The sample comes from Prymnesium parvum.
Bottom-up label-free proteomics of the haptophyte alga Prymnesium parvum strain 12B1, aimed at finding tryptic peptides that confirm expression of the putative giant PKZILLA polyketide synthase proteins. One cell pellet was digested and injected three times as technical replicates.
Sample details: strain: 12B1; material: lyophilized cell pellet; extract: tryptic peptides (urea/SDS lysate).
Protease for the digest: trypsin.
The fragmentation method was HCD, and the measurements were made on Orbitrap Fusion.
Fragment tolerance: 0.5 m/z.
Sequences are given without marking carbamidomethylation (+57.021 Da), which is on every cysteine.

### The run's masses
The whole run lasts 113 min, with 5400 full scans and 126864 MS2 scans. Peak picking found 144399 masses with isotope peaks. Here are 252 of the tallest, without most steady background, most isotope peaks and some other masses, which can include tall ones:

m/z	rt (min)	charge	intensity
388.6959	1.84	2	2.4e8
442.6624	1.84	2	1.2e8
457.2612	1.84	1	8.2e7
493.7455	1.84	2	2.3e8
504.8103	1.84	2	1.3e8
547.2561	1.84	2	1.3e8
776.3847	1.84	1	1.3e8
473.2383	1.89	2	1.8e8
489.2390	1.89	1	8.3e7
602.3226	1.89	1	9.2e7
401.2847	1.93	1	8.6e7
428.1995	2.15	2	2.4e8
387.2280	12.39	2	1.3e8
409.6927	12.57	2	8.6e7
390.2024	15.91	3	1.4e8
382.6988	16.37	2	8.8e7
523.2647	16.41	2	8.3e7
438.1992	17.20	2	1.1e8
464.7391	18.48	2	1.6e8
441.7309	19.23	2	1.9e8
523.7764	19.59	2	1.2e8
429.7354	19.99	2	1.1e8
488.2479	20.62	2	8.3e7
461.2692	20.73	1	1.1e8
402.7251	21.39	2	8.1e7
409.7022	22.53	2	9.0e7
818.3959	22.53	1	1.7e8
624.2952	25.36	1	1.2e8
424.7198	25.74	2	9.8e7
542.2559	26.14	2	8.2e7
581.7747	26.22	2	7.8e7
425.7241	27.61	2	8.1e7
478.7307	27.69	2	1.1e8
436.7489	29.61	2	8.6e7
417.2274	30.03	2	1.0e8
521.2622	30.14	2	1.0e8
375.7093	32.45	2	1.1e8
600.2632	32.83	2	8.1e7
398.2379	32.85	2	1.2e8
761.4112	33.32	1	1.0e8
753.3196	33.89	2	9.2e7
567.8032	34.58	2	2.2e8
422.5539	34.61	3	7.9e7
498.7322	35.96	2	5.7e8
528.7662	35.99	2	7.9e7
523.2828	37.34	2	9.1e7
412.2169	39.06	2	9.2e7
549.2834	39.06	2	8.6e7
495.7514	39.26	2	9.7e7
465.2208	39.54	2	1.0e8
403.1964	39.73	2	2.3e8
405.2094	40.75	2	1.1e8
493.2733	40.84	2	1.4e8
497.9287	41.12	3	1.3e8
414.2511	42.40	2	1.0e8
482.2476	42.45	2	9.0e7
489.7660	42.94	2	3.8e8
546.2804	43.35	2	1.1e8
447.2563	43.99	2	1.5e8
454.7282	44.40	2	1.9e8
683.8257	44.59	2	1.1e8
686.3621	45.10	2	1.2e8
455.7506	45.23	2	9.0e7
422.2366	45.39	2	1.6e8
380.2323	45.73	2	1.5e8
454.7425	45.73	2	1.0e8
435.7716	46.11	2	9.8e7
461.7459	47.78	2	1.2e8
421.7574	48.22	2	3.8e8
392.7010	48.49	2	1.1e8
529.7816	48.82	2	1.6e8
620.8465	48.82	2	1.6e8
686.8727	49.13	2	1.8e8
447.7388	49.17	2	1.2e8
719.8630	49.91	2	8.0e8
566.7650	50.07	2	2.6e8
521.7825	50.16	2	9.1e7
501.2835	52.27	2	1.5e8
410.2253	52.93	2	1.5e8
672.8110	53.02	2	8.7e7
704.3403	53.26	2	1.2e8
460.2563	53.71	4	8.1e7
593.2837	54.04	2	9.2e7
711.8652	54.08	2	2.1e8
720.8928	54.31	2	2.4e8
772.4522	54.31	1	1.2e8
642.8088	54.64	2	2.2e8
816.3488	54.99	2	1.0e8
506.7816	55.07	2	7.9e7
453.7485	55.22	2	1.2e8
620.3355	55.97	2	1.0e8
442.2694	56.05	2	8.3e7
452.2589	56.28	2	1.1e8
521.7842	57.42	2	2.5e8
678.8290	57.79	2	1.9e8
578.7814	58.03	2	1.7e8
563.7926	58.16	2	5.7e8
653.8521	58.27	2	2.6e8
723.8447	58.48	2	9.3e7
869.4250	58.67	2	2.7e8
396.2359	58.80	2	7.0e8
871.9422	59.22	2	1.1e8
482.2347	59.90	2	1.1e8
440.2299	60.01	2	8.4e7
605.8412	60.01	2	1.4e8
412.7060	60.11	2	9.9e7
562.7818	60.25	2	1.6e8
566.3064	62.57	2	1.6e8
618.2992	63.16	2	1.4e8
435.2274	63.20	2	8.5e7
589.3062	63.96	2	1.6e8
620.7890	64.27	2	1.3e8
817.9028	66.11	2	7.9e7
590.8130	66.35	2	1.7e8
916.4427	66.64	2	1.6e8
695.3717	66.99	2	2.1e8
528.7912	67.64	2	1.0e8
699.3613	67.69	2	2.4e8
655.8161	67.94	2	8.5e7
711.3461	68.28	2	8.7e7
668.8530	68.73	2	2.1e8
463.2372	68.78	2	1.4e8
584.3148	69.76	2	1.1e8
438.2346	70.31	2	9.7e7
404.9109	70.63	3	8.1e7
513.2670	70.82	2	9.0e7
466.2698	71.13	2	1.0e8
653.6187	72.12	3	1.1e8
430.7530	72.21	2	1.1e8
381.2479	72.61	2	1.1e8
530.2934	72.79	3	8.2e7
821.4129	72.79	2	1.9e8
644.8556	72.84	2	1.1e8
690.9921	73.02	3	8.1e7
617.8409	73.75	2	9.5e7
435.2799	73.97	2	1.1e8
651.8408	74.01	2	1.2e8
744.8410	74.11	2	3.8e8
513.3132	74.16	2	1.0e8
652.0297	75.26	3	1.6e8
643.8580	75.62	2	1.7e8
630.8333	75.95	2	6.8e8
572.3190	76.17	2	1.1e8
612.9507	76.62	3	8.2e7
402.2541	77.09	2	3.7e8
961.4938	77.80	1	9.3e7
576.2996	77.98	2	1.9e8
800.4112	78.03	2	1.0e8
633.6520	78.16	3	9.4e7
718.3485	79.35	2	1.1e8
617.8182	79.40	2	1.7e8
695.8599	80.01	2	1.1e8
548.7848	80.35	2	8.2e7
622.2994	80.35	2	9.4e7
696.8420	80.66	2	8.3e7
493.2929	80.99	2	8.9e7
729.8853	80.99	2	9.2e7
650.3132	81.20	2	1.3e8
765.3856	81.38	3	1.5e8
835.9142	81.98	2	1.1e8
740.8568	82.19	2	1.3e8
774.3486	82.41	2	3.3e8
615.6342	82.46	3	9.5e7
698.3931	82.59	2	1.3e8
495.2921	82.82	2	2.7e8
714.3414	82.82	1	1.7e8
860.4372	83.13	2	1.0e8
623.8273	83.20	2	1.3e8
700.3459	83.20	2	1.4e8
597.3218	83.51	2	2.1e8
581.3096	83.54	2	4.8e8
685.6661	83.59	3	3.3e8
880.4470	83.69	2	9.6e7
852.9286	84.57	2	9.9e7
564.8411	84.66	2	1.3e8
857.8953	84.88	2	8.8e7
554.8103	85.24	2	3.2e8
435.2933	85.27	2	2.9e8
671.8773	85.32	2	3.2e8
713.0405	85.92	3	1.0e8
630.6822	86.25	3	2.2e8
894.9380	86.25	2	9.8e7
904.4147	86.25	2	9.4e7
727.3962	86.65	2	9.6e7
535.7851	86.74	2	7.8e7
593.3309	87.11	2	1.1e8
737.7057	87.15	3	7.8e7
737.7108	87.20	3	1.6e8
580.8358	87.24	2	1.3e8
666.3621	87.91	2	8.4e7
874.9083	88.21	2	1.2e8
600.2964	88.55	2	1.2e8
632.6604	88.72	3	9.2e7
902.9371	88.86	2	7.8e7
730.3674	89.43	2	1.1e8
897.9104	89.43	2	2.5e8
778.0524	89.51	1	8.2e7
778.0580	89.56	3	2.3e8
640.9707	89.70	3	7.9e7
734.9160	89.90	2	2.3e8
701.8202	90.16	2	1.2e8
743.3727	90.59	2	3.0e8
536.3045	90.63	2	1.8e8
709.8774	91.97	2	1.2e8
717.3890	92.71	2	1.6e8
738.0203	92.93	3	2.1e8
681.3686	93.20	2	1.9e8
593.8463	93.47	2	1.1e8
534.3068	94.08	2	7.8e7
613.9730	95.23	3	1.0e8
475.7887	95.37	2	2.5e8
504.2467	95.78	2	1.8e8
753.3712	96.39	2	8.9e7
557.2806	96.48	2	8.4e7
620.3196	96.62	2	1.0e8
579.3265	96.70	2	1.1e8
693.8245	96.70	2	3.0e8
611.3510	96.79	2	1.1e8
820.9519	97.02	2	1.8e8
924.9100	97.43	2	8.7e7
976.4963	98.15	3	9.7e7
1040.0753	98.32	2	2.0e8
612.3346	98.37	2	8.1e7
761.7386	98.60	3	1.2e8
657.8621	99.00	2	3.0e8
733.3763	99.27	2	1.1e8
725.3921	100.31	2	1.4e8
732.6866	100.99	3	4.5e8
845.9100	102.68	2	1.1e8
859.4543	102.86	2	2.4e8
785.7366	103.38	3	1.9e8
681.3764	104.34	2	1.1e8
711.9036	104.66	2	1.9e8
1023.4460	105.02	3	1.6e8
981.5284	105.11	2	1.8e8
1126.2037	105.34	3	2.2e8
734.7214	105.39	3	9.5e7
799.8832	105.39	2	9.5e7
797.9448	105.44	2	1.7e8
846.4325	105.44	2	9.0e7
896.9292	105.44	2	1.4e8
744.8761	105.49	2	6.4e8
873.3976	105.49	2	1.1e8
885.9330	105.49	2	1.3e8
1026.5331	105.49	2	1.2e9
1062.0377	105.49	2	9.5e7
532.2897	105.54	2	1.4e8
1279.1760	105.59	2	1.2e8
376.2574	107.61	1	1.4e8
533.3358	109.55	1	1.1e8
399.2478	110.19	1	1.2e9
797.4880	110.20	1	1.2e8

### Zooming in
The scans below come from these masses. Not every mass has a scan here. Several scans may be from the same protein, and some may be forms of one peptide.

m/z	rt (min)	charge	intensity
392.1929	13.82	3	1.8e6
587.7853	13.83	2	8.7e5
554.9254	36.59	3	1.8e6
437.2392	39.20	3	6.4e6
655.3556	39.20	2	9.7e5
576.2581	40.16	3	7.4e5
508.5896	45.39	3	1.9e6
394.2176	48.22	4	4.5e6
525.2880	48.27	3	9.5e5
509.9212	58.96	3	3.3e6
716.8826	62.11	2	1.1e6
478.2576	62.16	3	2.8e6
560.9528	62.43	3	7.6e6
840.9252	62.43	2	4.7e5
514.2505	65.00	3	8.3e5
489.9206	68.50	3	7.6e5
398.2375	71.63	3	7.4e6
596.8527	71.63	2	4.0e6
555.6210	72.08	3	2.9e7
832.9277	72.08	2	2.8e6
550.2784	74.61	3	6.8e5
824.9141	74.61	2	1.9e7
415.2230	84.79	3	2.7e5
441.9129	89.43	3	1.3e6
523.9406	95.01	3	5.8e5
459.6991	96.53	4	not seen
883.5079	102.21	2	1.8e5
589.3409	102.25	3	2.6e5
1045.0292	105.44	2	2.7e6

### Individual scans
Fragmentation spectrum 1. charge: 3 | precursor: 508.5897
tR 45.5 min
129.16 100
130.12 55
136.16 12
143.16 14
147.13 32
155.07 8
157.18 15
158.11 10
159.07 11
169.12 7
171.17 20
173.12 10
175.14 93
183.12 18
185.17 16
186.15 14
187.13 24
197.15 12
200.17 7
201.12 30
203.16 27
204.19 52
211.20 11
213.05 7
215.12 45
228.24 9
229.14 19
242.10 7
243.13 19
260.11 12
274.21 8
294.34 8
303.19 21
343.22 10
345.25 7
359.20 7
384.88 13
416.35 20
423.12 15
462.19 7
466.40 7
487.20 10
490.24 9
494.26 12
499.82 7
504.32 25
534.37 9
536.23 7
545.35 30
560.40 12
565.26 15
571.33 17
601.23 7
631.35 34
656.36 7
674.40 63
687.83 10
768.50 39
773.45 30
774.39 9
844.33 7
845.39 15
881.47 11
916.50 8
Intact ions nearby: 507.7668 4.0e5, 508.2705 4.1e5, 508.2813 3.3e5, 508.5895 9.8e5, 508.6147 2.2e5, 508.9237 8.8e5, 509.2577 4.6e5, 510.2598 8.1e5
Marked peaks: nothing assigned
Sequences that fit: unassigned

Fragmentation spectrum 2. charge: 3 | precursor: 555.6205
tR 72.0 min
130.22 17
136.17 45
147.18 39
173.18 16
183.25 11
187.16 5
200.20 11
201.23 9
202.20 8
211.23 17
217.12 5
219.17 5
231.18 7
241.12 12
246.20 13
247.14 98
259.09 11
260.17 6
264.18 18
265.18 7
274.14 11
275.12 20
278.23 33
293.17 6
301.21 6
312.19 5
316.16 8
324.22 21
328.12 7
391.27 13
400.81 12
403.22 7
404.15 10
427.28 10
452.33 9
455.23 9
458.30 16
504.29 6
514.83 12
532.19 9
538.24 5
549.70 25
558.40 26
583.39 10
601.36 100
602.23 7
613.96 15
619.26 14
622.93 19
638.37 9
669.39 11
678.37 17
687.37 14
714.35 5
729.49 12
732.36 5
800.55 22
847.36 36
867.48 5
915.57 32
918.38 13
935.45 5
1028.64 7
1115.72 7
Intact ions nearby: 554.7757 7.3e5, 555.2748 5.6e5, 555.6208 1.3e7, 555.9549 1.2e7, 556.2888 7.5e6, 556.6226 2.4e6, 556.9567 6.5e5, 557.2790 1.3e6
Marked peaks: 147.18 (y1); 278.23 (y2); 391.27 (y3); 504.29 (y4); 601.36 (y5); 301.21 (y5^2); 729.49 (y6); 800.55 (y7); 400.81 (y7^2); 915.57 (y8); 458.30 (y8^2); 1028.64 (y9); 514.83 (y9^2); 1115.72 (y10); 558.40 (y10^2); 622.93 (y11^2); 687.37 (y12^2); 211.23 (b3^2); 130.22 (y1-NH3); 583.39 (y5-H2O); 613.96 (y11-H2O^2); 678.37 (y12-H2O^2); 274.14 (b2-H2O); 275.12 (b2-NH3); 403.22 (b3-H2O); 404.15 (b3-NH3); 532.19 (b4-H2O); 619.26 (b5-H2O); 732.36 (b6-H2O); 847.36 (b7-H2O); 918.38 (b8-H2O); 264.18 (a2); 136.17 (imm Y); 602.23 (y5 M+1)
Sequences that fit: {"QYEESLDAKPLLMK": "99%"}
Source protein: Peroxisomal membrane protein MPV17 (AB1Y20_000207, A0AB34K7J3)

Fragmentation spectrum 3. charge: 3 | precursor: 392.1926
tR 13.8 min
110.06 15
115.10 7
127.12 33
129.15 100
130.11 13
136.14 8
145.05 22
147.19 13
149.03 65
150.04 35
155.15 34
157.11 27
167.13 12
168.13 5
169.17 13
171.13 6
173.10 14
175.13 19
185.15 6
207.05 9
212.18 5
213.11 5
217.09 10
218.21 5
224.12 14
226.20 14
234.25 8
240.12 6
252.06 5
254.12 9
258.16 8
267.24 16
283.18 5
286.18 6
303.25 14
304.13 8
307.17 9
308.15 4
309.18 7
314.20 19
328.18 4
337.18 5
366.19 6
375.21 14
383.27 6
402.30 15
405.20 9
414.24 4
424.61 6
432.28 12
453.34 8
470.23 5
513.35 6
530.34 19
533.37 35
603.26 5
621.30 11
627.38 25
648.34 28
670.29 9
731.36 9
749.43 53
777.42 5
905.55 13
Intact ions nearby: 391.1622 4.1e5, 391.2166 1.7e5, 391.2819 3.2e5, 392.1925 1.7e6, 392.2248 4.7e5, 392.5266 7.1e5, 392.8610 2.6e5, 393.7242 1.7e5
Marked peaks: 147.19 (y1); 303.25 (y2); 432.28 (y3); 533.37 (y4); 267.24 (y4^2); 648.34 (y5); 749.43 (y6); 375.21 (y6^2); 905.55 (y8); 453.34 (y8^2); 530.34 (y10^2); 173.10 (b2); 129.15 (y1-H2O); 286.18 (y2-NH3); 414.24 (y3-H2O); 731.36 (y6-H2O); 366.19 (y6-H2O^2); 252.06 (b3-H2O); 309.18 (b4-H2O); 145.05 (a2); 217.09 (y5^3 or y3^2)
Sequences that fit: {"DGPGVTDTERK": "99%"}
Source protein: Uncharacterized protein (AB1Y20_011272, A0AB34INT6)

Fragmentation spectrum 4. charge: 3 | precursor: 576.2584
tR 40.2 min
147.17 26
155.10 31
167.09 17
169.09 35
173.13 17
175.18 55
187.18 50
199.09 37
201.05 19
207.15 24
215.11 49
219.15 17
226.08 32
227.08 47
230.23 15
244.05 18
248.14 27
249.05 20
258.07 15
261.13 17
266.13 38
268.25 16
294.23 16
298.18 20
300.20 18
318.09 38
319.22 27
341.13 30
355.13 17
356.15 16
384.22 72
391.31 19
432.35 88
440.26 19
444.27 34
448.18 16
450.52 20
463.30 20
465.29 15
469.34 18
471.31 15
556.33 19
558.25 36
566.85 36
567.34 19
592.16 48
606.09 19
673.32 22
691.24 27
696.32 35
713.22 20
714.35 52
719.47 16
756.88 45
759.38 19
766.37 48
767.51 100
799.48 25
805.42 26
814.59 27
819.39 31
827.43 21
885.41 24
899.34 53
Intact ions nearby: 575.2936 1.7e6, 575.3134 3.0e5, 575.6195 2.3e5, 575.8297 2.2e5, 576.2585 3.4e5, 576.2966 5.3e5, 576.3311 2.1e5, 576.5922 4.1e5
Marked peaks: 175.18 (y1); 463.30 (y3); 592.16 (y4); 691.24 (y5); 819.39 (y6); 355.13 (y8^3); 756.88 (y12^2); 814.59 (y13^2); 215.11 (b2); 673.32 (y5-H2O); 187.18 (a2); 713.22 (y11^2 or b12^2)
Sequences that fit: {"VDSFTDDQKVECQR": "99%"}
Source protein: Ras-related GTP-binding protein (AB1Y20_016091, A0AB34K3A2)

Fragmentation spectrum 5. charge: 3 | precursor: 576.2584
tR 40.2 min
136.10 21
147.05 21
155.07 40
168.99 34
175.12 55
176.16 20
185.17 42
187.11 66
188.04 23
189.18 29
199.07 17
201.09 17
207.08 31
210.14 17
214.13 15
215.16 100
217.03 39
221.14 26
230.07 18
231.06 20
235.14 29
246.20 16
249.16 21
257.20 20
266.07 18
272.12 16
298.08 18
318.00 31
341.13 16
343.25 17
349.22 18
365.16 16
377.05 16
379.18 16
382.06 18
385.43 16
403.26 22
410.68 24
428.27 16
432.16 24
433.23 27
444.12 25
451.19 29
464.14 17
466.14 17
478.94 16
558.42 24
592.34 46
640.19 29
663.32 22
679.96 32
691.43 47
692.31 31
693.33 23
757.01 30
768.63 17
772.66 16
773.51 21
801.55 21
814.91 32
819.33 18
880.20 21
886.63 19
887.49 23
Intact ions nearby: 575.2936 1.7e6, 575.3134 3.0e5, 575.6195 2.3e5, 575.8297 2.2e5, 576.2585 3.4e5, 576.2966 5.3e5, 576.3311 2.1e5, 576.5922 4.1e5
The same precursor as scan 4 and at about the same time. Recurring here: that scan's b2, y1, y4, y5, y6 and y12^2.
Marked peaks: 175.12 (y1); 592.34 (y4); 691.43 (y5); 819.33 (y6); 640.19 (y10^2); 757.01 (y12^2); 215.16 (b2); 187.11 (a2)
Sequences that fit: {"VDSFTDDQKVECQR": "90%"}
Source protein: Ras-related GTP-binding protein (AB1Y20_016091, A0AB34K3A2)

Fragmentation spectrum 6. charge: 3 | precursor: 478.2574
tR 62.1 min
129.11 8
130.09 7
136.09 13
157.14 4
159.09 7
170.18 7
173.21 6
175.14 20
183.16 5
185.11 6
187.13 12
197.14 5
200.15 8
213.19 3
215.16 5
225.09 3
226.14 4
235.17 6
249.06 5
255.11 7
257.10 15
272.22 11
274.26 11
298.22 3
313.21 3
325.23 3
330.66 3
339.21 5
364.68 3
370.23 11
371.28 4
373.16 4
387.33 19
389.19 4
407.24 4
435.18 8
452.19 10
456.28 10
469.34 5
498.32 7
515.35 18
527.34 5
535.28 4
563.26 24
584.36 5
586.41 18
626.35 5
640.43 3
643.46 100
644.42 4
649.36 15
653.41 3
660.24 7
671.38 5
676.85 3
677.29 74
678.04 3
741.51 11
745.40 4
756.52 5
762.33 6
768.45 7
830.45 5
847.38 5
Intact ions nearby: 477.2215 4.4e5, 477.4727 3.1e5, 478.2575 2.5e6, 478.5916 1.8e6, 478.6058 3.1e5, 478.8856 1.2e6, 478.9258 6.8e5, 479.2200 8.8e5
Marked peaks: 175.14 (y1); 274.26 (y2); 387.33 (y3); 515.35 (y4); 586.41 (y5); 643.46 (y6); 756.52 (y7); 272.22 (b2); 435.18 (b3); 563.26 (b4); 677.29 (b5); 847.38 (b7); 157.14 (y1-H2O); 257.10 (y2-NH3); 498.32 (y4-NH3); 255.11 (b2-NH3); 407.24 (a3); 649.36 (a5); 370.23 (y3-NH3 or y7-NH3^2); 136.09 (imm Y); 644.42 (y6 M+1)
Sequences that fit: {"DRYQNIGAQLVR": "99%"}
Source protein: Uncharacterized protein (AB1Y20_020733, A0AB34JW33)

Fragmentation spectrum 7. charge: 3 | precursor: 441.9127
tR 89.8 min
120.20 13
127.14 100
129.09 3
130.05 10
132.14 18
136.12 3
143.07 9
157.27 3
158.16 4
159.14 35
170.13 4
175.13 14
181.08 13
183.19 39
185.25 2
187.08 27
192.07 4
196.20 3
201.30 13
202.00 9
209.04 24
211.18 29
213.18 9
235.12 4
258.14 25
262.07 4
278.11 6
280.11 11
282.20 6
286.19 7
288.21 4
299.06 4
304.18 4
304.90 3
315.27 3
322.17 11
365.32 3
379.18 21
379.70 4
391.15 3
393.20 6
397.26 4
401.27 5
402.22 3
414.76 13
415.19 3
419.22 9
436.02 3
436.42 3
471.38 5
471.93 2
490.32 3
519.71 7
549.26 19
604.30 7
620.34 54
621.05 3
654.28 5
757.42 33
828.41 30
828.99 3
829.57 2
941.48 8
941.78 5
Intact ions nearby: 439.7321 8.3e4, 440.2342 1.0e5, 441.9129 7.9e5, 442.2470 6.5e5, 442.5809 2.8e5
Marked peaks: 175.13 (y1); 322.17 (y2); 549.26 (y4); 620.34 (y5); 757.42 (y6); 828.41 (y7); 414.76 (y7^2); 941.48 (y8); 471.38 (y8^2); 519.71 (y9^2); 286.19 (b2); 304.18 (y2-H2O); 419.22 (y3-NH3); 258.14 (a2); 379.18 (y6^2 or b7-H2O^2); 120.20 (imm F); 159.14 (imm W)
Sequences that fit: {"VWPLAHAINFR": "99%"}
Source protein: Peroxisomal membrane protein MPV17 (AB1Y20_000207, A0AB34K7J3)

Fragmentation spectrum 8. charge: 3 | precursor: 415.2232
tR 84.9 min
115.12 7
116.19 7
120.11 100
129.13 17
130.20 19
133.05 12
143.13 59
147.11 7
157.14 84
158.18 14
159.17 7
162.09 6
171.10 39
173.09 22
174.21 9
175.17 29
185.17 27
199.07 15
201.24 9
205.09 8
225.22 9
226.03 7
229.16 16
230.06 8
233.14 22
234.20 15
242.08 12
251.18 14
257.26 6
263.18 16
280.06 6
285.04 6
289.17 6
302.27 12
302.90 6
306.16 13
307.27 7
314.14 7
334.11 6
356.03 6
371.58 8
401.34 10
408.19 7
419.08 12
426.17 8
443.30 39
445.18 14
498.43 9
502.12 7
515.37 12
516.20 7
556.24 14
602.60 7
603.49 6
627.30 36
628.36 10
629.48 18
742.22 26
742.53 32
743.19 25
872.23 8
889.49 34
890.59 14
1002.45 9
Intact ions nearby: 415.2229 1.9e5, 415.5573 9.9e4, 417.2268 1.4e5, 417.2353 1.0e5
Marked peaks: 175.17 (y1); 306.16 (y2); 443.30 (y3); 556.24 (y4); 627.30 (y5); 314.14 (y5^2); 742.53 (y6); 371.58 (y6^2); 889.49 (y7); 445.18 (y7^2); 1002.45 (y8); 171.10 (b2); 242.08 (b3); 401.34 (b8^2); 157.14 (y1-H2O); 289.17 (y2-NH3); 426.17 (y3-NH3); 143.13 (a2); 120.11 (imm F); 628.36 (y5 M+1); 890.59 (y7 M+1)
Sequences that fit: {"VAALFDAIHMR": "99%"}
Source protein: Thioredoxin domain-containing protein (AB1Y20_000684, A0AB34K926)

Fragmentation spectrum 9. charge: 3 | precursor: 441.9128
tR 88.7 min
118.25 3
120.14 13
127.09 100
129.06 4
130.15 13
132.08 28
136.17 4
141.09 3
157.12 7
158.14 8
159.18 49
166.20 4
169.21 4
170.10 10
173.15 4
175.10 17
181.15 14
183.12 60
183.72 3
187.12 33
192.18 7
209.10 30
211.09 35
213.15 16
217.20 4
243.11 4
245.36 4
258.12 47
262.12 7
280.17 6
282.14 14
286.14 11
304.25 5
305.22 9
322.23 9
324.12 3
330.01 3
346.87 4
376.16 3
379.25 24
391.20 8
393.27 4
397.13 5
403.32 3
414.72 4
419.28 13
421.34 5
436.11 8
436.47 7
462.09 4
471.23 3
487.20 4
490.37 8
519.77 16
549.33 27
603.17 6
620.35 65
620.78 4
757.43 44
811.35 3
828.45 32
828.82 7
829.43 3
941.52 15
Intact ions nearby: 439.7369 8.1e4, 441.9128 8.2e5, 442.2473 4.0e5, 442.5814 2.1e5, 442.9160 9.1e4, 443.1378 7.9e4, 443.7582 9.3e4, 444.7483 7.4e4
Same precursor as scan 7. Recurring here: scan 7's y4, y5, y6, y7, y7^2, y8, y8^2 and y9^2.
Marked peaks: 175.10 (y1); 322.23 (y2); 549.33 (y4); 620.35 (y5); 757.43 (y6); 828.45 (y7); 414.72 (y7^2); 941.52 (y8); 471.23 (y8^2); 519.77 (y9^2); 286.14 (b2); 157.12 (y1-H2O); 158.14 (y1-NH3); 304.25 (y2-H2O); 305.22 (y2-NH3); 419.28 (y3-NH3); 258.12 (a2); 379.25 (y6^2 or b7-H2O^2); 120.14 (imm F); 159.18 (imm W)
Sequences that fit: {"VWPLAHAINFR": "99%"}
Source protein: Peroxisomal membrane protein MPV17 (AB1Y20_000207, A0AB34K7J3)

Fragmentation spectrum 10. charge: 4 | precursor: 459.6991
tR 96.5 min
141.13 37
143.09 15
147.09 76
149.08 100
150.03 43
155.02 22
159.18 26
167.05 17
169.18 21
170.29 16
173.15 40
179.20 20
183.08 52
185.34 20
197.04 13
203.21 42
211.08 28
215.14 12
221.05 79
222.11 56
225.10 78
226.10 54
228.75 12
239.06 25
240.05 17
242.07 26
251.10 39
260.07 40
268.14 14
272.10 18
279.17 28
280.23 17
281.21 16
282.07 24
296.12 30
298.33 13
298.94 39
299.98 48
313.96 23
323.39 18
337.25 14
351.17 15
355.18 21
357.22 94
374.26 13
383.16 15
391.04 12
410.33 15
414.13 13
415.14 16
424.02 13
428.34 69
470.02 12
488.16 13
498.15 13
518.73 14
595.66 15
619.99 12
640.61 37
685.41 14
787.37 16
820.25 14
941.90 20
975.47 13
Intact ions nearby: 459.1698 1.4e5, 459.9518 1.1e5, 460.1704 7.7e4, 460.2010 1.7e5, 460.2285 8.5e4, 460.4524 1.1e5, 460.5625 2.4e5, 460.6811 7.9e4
Marked peaks: nothing assigned
Sequences that fit: none found

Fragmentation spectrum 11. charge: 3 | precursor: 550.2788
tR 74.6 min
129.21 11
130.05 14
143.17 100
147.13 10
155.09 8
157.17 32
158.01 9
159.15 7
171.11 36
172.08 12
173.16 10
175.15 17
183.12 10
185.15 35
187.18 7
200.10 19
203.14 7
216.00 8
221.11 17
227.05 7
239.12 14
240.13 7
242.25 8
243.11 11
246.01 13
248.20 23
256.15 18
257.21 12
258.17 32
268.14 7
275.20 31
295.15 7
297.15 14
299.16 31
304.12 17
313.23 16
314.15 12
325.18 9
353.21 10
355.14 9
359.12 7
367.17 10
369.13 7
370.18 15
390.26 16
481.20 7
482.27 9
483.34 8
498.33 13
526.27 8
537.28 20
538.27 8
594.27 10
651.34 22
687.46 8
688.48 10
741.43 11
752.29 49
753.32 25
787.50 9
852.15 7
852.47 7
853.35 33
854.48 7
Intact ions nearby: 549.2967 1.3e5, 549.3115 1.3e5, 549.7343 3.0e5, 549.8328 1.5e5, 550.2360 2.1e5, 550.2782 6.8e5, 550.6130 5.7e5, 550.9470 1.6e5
Marked peaks: 147.13 (y1); 275.20 (y2); 390.26 (y3); 537.28 (y4); 651.34 (y5); 752.29 (y6); 853.35 (y7); 171.11 (b2); 299.16 (b3); 370.18 (b4); 130.05 (y1-NH3); 258.17 (y2-NH3); 353.21 (b4-NH3); 143.17 (a2); 538.27 (y4 M+1); 753.32 (y6 M+1); 854.48 (y7 M+1)
Sequences that fit: {"GLQALANQTTNFDQK": "99%"}
Source protein: Uncharacterized protein (AB1Y20_020733, A0AB34JW33)

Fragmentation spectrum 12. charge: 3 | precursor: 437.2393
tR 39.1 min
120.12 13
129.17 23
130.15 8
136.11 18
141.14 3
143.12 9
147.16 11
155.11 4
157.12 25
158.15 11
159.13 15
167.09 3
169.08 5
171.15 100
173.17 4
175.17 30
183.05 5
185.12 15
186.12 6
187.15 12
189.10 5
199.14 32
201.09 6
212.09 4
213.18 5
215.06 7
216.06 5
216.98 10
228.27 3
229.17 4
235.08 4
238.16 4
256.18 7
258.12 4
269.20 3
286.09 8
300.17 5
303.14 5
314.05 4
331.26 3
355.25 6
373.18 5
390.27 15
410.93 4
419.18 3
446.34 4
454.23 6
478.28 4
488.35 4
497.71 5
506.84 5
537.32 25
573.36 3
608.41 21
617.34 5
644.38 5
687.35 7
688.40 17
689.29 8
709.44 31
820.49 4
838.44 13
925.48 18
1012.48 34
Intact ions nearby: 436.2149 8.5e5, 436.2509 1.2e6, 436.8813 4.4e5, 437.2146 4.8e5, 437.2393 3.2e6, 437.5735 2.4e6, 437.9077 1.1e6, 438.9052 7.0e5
Marked peaks: 175.17 (y1); 303.14 (y2); 390.27 (y3); 537.32 (y4); 269.20 (y4^2); 608.41 (y5); 709.44 (y6); 355.25 (y6^2); 838.44 (y7); 925.48 (y8); 1012.48 (y9); 506.84 (y9^2); 199.14 (b2); 157.12 (y1-H2O); 373.18 (y3-NH3); 820.49 (y7-H2O); 171.15 (a2); 120.12 (imm F)
Sequences that fit: {"VVVSSETAFSKR": "99%"}
Source protein: Large ribosomal subunit protein eL22 (AB1Y20_017734, A0AB34JNE2)

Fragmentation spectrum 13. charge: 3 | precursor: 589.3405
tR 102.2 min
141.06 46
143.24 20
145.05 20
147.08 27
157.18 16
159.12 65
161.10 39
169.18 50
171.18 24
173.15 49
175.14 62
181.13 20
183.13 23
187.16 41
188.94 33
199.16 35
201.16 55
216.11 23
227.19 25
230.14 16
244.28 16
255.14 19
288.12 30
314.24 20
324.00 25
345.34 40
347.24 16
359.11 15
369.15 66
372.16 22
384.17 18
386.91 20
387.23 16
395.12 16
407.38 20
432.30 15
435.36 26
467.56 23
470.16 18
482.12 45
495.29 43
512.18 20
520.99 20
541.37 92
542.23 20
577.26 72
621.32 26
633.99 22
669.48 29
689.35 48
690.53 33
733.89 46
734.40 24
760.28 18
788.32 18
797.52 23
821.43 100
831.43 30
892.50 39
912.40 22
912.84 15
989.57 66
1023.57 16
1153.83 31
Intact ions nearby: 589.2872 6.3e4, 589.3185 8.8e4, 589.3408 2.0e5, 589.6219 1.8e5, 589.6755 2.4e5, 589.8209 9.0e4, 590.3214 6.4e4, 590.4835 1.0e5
Marked peaks: 175.14 (y1); 288.12 (y2); 345.34 (y3); 173.15 (y3^2); 541.37 (y5); 669.48 (y6); 797.52 (y7); 912.40 (y8); 520.99 (y9^2); 1153.83 (y10); 577.26 (y10^2); 633.99 (y11^2); 733.89 (y13^2); 187.16 (b2); 387.23 (b4); 157.18 (y1-H2O); 169.18 (b2-H2O); 159.12 (a2); 542.23 (y5 M+1)
Sequences that fit: {"DALSLLLQDQKPVGLR": "99%"}
Source protein: Uncharacterized protein (AB1Y20_020066, A0AB34JWW5)

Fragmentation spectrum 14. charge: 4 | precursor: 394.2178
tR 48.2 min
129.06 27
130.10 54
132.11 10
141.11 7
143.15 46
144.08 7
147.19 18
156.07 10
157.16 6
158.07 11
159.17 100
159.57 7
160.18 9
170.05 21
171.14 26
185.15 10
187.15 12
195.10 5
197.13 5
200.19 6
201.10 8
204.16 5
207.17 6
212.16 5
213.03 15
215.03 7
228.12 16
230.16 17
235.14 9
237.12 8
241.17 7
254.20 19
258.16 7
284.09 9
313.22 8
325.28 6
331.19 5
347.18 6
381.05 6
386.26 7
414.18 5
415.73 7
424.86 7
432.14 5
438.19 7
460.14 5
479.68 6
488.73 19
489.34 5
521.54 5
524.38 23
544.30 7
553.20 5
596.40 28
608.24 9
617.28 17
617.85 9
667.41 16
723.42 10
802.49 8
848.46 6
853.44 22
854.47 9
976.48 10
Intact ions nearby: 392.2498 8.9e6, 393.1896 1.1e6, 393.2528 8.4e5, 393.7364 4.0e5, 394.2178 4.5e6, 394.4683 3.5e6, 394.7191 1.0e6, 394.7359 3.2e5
Marked peaks: 147.19 (y1); 284.09 (y2); 438.19 (y4); 723.42 (y7); 976.48 (y9); 488.73 (y9^2); 524.38 (y10^2); 617.28 (y11^2); 171.14 (b2); 228.12 (b3); 129.06 (y1-H2O); 130.10 (y1-NH3); 143.15 (a2); 200.19 (a3); 313.22 (a4); 608.24 (y6-H2O or y11-H2O^2); 159.17 (imm W)
Sequences that fit: {"LGGIWAPRPSTGPHK": "99%"}
Source protein: 40S ribosomal protein S4 (AB1Y20_009861, A0AB34K5G3)

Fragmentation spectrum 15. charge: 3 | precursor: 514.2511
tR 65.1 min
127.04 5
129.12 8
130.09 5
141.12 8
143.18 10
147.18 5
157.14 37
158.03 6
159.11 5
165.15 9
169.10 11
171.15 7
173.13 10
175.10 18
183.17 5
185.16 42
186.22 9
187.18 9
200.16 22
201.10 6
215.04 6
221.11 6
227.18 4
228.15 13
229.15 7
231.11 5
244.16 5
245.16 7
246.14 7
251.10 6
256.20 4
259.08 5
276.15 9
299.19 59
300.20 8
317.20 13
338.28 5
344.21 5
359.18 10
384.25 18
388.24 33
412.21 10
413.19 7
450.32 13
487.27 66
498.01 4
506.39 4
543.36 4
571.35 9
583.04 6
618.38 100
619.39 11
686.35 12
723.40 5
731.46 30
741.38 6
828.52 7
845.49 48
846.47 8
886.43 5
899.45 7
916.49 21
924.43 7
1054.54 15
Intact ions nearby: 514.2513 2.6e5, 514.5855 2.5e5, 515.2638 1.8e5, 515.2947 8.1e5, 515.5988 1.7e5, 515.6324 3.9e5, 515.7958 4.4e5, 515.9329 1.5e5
Marked peaks: nothing assigned
Sequences that fit: unknown

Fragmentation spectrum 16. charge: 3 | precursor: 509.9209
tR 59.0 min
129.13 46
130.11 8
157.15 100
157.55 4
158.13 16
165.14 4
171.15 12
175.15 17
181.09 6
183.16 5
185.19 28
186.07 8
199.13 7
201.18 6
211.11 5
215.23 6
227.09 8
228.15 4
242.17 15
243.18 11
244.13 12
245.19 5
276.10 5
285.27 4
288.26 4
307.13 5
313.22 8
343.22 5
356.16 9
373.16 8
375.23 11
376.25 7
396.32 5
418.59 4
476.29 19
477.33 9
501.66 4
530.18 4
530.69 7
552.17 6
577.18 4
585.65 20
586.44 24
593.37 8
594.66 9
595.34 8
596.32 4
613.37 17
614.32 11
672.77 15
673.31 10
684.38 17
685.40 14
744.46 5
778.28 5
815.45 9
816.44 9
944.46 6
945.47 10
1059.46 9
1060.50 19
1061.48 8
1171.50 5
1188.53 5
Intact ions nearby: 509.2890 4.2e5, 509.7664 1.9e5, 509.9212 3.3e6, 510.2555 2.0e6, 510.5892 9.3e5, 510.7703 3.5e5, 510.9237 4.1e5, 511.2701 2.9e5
Marked peaks: 175.15 (y1); 288.26 (y2); 375.23 (y3); 476.29 (y4); 613.37 (y5); 684.38 (y6); 815.45 (y7); 944.46 (y8); 1059.46 (y9); 530.18 (y9^2); 594.66 (y10^2); 672.77 (y12^2); 185.19 (b2); 242.17 (b3); 171.15 (b4^2); 595.34 (y5-H2O); 313.22 (a4); 157.15 (a2 or y1-H2O)
Sequences that fit: {"ALGVQDEMAHTSIR": "99%"}
Source protein: cysteine desulfurase (AB1Y20_008632, A0AB34IS35)

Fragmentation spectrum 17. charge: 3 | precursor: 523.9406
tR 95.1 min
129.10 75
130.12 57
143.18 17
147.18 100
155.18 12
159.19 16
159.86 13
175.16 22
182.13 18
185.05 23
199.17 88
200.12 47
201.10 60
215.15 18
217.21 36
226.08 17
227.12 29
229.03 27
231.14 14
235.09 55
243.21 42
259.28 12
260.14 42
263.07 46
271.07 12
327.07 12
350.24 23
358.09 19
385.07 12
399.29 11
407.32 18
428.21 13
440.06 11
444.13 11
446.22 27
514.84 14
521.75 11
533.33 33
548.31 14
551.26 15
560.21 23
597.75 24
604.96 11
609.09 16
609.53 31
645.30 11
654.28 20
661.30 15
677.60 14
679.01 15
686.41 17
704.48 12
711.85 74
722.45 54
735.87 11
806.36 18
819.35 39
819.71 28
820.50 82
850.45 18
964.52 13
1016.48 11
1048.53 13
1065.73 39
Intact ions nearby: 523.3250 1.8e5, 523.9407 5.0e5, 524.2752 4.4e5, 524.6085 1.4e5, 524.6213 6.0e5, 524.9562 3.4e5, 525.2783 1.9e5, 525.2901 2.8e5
Marked peaks: 147.18 (y1); 260.14 (y2); 407.32 (y3); 609.53 (y5); 722.45 (y6); 850.45 (y7); 964.52 (y8); 1065.73 (y9); 533.33 (y9^2); 597.75 (y10^2); 654.28 (y11^2); 711.85 (y12^2); 263.07 (b2); 1048.53 (b9); 129.10 (y1-H2O); 235.09 (a2)
Sequences that fit: {"FDLETNKISDFIK": "99%"}
Source protein: 40S ribosomal protein S4 (AB1Y20_009861, A0AB34K5G3)

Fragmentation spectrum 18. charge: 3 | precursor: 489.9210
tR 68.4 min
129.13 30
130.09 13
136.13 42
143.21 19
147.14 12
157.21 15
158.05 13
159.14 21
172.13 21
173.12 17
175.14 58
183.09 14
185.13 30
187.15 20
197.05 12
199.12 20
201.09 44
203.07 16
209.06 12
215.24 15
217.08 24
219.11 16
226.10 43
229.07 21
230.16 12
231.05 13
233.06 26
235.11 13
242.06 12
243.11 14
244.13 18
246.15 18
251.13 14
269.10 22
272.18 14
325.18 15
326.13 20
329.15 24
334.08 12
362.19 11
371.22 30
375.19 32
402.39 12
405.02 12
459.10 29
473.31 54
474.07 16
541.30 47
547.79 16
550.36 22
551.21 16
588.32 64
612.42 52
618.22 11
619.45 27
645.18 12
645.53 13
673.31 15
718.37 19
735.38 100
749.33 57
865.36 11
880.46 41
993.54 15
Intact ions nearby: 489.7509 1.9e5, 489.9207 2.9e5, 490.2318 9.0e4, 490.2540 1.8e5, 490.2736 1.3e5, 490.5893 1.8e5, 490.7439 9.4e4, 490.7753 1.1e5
Marked peaks: 175.14 (y1); 371.22 (y3); 541.30 (y5); 612.42 (y6); 749.33 (y7); 375.19 (y7^2); 880.46 (y8); 993.54 (y9); 547.79 (y10^2); 246.15 (b2); 588.32 (b6); 229.07 (b2-NH3)
Sequences that fit: {"MNGATLMHAGIPVR": "99%"}
Source protein: alpha-galactosidase (AB1Y20_004529, A0AB34IWG7)

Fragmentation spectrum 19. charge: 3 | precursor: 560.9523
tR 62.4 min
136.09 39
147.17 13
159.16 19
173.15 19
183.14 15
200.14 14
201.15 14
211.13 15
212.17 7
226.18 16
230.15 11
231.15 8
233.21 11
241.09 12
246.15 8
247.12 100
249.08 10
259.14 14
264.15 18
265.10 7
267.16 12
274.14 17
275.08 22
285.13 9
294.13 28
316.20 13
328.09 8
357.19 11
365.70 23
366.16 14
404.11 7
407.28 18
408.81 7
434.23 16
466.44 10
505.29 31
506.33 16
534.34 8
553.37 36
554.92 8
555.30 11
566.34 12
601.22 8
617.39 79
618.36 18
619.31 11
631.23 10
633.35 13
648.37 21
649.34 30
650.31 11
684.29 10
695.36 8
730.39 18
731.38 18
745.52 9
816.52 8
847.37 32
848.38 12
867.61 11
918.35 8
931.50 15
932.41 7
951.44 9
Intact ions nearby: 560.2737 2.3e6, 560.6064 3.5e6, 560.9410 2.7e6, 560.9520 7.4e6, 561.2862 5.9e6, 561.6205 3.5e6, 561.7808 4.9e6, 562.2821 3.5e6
Relative to scan 2, the neutral mass is about 16.00 Da heavier. Recurring here: scan 2's y1. Shifted by that mass: that scan's y2 to 294.13, y3 to 407.28, y5 to 617.39, y6 to 745.52, y7 to 816.52.
Marked peaks: 147.17 (y1); 294.13 (y2); 407.28 (y3); 617.39 (y5); 745.52 (y6); 816.52 (y7); 408.81 (y7^2); 931.50 (y8); 466.44 (y8^2); 566.34 (y10^2); 631.23 (y11^2); 695.36 (y12^2); 274.14 (b2-H2O); 275.08 (b2-NH3); 404.11 (b3-NH3); 847.37 (b7-H2O); 918.35 (b8-H2O); 264.15 (a2); 555.30 (parent-H2O^3); 136.09 (imm Y); 618.36 (y5 M+1); 848.38 (b7-H2O M+1); 932.41 (y8 M+1)
Sequences that fit: {"QYEESLDAKPLLM[Oxidation]K": "99%"}
Source protein: Peroxisomal membrane protein MPV17 (AB1Y20_000207, A0AB34K7J3)

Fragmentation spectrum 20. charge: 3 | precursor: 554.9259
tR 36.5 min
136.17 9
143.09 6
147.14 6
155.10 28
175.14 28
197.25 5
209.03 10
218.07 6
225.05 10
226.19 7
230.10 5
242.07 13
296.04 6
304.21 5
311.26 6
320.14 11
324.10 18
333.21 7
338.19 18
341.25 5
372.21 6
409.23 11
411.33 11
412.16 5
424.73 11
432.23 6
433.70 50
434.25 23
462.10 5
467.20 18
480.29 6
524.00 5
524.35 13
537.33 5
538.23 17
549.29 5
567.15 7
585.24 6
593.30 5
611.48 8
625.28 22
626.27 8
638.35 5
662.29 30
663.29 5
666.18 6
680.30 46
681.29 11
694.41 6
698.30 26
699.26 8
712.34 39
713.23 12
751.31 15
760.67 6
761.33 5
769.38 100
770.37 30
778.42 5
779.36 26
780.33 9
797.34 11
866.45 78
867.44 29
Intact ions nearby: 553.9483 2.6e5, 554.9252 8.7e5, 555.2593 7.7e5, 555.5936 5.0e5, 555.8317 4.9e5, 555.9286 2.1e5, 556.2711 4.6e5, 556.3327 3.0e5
Marked peaks: 175.14 (y1); 304.21 (y2); 467.20 (y3); 538.23 (y4); 625.28 (y5); 712.34 (y6); 769.38 (y7); 866.45 (y8); 433.70 (y8^2); 338.19 (b3); 409.23 (b4); 524.35 (b5); 698.30 (b7); 797.34 (b8); 694.41 (y6-H2O); 751.31 (y7-H2O); 424.73 (y8-H2O^2); 320.14 (b3-H2O); 593.30 (b6-H2O); 779.36 (b8-H2O); 680.30 (b14^2 or b7-H2O); 136.17 (imm Y); 626.27 (y5 M+1); 699.26 (b7 M+1); 713.23 (y6 M+1); 770.37 (y7 M+1); 780.33 (b8-H2O M+1); 867.44 (y8 M+1)
Sequences that fit: {"ISHADSSVPGSSAYER": "99%"}
Source protein: alpha-galactosidase (AB1Y20_004529, A0AB34IWG7)

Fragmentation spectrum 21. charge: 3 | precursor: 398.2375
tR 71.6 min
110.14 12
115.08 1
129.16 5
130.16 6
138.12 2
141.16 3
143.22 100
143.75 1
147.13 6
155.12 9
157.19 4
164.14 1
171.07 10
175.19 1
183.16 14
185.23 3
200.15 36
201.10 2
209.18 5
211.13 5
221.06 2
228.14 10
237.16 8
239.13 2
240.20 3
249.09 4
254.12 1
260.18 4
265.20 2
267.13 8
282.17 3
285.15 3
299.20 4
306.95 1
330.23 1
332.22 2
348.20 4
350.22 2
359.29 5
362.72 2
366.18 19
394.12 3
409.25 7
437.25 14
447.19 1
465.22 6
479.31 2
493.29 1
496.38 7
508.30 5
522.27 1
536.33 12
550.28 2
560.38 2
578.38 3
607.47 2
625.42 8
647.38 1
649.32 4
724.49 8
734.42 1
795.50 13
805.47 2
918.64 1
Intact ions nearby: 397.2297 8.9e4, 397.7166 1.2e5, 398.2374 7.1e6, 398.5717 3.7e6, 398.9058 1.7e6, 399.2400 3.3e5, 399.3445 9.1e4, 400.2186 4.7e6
Marked peaks: 147.13 (y1); 260.18 (y2); 359.29 (y3); 496.38 (y4); 625.42 (y5); 724.49 (y6); 795.50 (y7); 171.07 (b2); 285.15 (b3); 129.16 (y1-H2O); 479.31 (y4-NH3); 267.13 (b3-H2O); 143.22 (a2); 110.14 (imm H)
Sequences that fit: {"GINLAVEHVLK": "99%"}
Source protein: Uncharacterized protein (AB1Y20_020733, A0AB34JW33)

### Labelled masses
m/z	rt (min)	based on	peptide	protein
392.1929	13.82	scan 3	DGPGVTDTERK	Uncharacterized protein (A0AB34INT6)
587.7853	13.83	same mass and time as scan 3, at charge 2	DGPGVTDTERK	Uncharacterized protein (A0AB34INT6)
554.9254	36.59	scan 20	ISHADSSVPGSSAYER	alpha-galactosidase (A0AB34IWG7)
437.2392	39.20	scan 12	VVVSSETAFSKR	Large ribosomal subunit protein eL22 (A0AB34JNE2)
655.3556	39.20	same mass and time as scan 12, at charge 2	VVVSSETAFSKR	Large ribosomal subunit protein eL22 (A0AB34JNE2)
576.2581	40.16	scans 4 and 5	VDSFTDDQKVECQR	Ras-related GTP-binding protein (A0AB34K3A2)
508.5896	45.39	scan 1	not assigned	-
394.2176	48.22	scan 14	LGGIWAPRPSTGPHK	40S ribosomal protein S4 (A0AB34K5G3)
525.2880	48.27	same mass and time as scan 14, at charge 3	LGGIWAPRPSTGPHK	40S ribosomal protein S4 (A0AB34K5G3)
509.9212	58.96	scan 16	ALGVQDEMAHTSIR	cysteine desulfurase (A0AB34IS35)
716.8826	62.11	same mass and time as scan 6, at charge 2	DRYQNIGAQLVR	Uncharacterized protein (A0AB34JW33)
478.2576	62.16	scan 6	DRYQNIGAQLVR	Uncharacterized protein (A0AB34JW33)
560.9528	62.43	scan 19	QYEESLDAKPLLM[Oxidation]K	Peroxisomal membrane protein MPV17 (A0AB34K7J3)
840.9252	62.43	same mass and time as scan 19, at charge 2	QYEESLDAKPLLM[Oxidation]K	Peroxisomal membrane protein MPV17 (A0AB34K7J3)
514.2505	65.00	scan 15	not assigned	-
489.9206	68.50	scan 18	MNGATLMHAGIPVR	alpha-galactosidase (A0AB34IWG7)
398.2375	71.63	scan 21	GINLAVEHVLK	Uncharacterized protein (A0AB34JW33)
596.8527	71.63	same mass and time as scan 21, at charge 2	GINLAVEHVLK	Uncharacterized protein (A0AB34JW33)
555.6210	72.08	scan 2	QYEESLDAKPLLMK	Peroxisomal membrane protein MPV17 (A0AB34K7J3)
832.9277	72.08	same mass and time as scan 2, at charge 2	QYEESLDAKPLLMK	Peroxisomal membrane protein MPV17 (A0AB34K7J3)
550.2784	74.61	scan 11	GLQALANQTTNFDQK	Uncharacterized protein (A0AB34JW33)
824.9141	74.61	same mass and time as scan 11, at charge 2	GLQALANQTTNFDQK	Uncharacterized protein (A0AB34JW33)
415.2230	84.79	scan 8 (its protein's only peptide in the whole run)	VAALFDAIHMR	Thioredoxin domain-containing protein (A0AB34K926) (rests on one peptide)
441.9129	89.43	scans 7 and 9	VWPLAHAINFR	Peroxisomal membrane protein MPV17 (A0AB34K7J3)
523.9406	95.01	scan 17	FDLETNKISDFIK	40S ribosomal protein S4 (A0AB34K5G3)
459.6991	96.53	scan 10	not assigned	-
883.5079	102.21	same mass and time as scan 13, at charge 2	DALSLLLQDQKPVGLR	Uncharacterized protein (A0AB34JWW5)
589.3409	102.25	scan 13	DALSLLLQDQKPVGLR	Uncharacterized protein (A0AB34JWW5)
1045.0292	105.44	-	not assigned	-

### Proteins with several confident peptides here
- Scans 2, 7, 9 and 19: 2 peptides of Peroxisomal membrane protein MPV17 (AB1Y20_000207, A0AB34K7J3). These scans cover residues 102-115 and 231-241 of its 274 residues.
- Scans 6, 11 and 21: 3 peptides of Uncharacterized protein (AB1Y20_020733, A0AB34JW33). These scans cover residues 86-97, 141-151 and 447-461 of its 572 residues.
- Scans 14 and 17: 2 peptides of 40S ribosomal protein S4 (AB1Y20_009861, A0AB34K5G3). These scans cover residues 23-37 and 162-174 of its 259 residues.
- Scans 18 and 20: 2 peptides of alpha-galactosidase (AB1Y20_004529, A0AB34IWG7). These scans cover residues 120-135 and 954-967 of its 989 residues.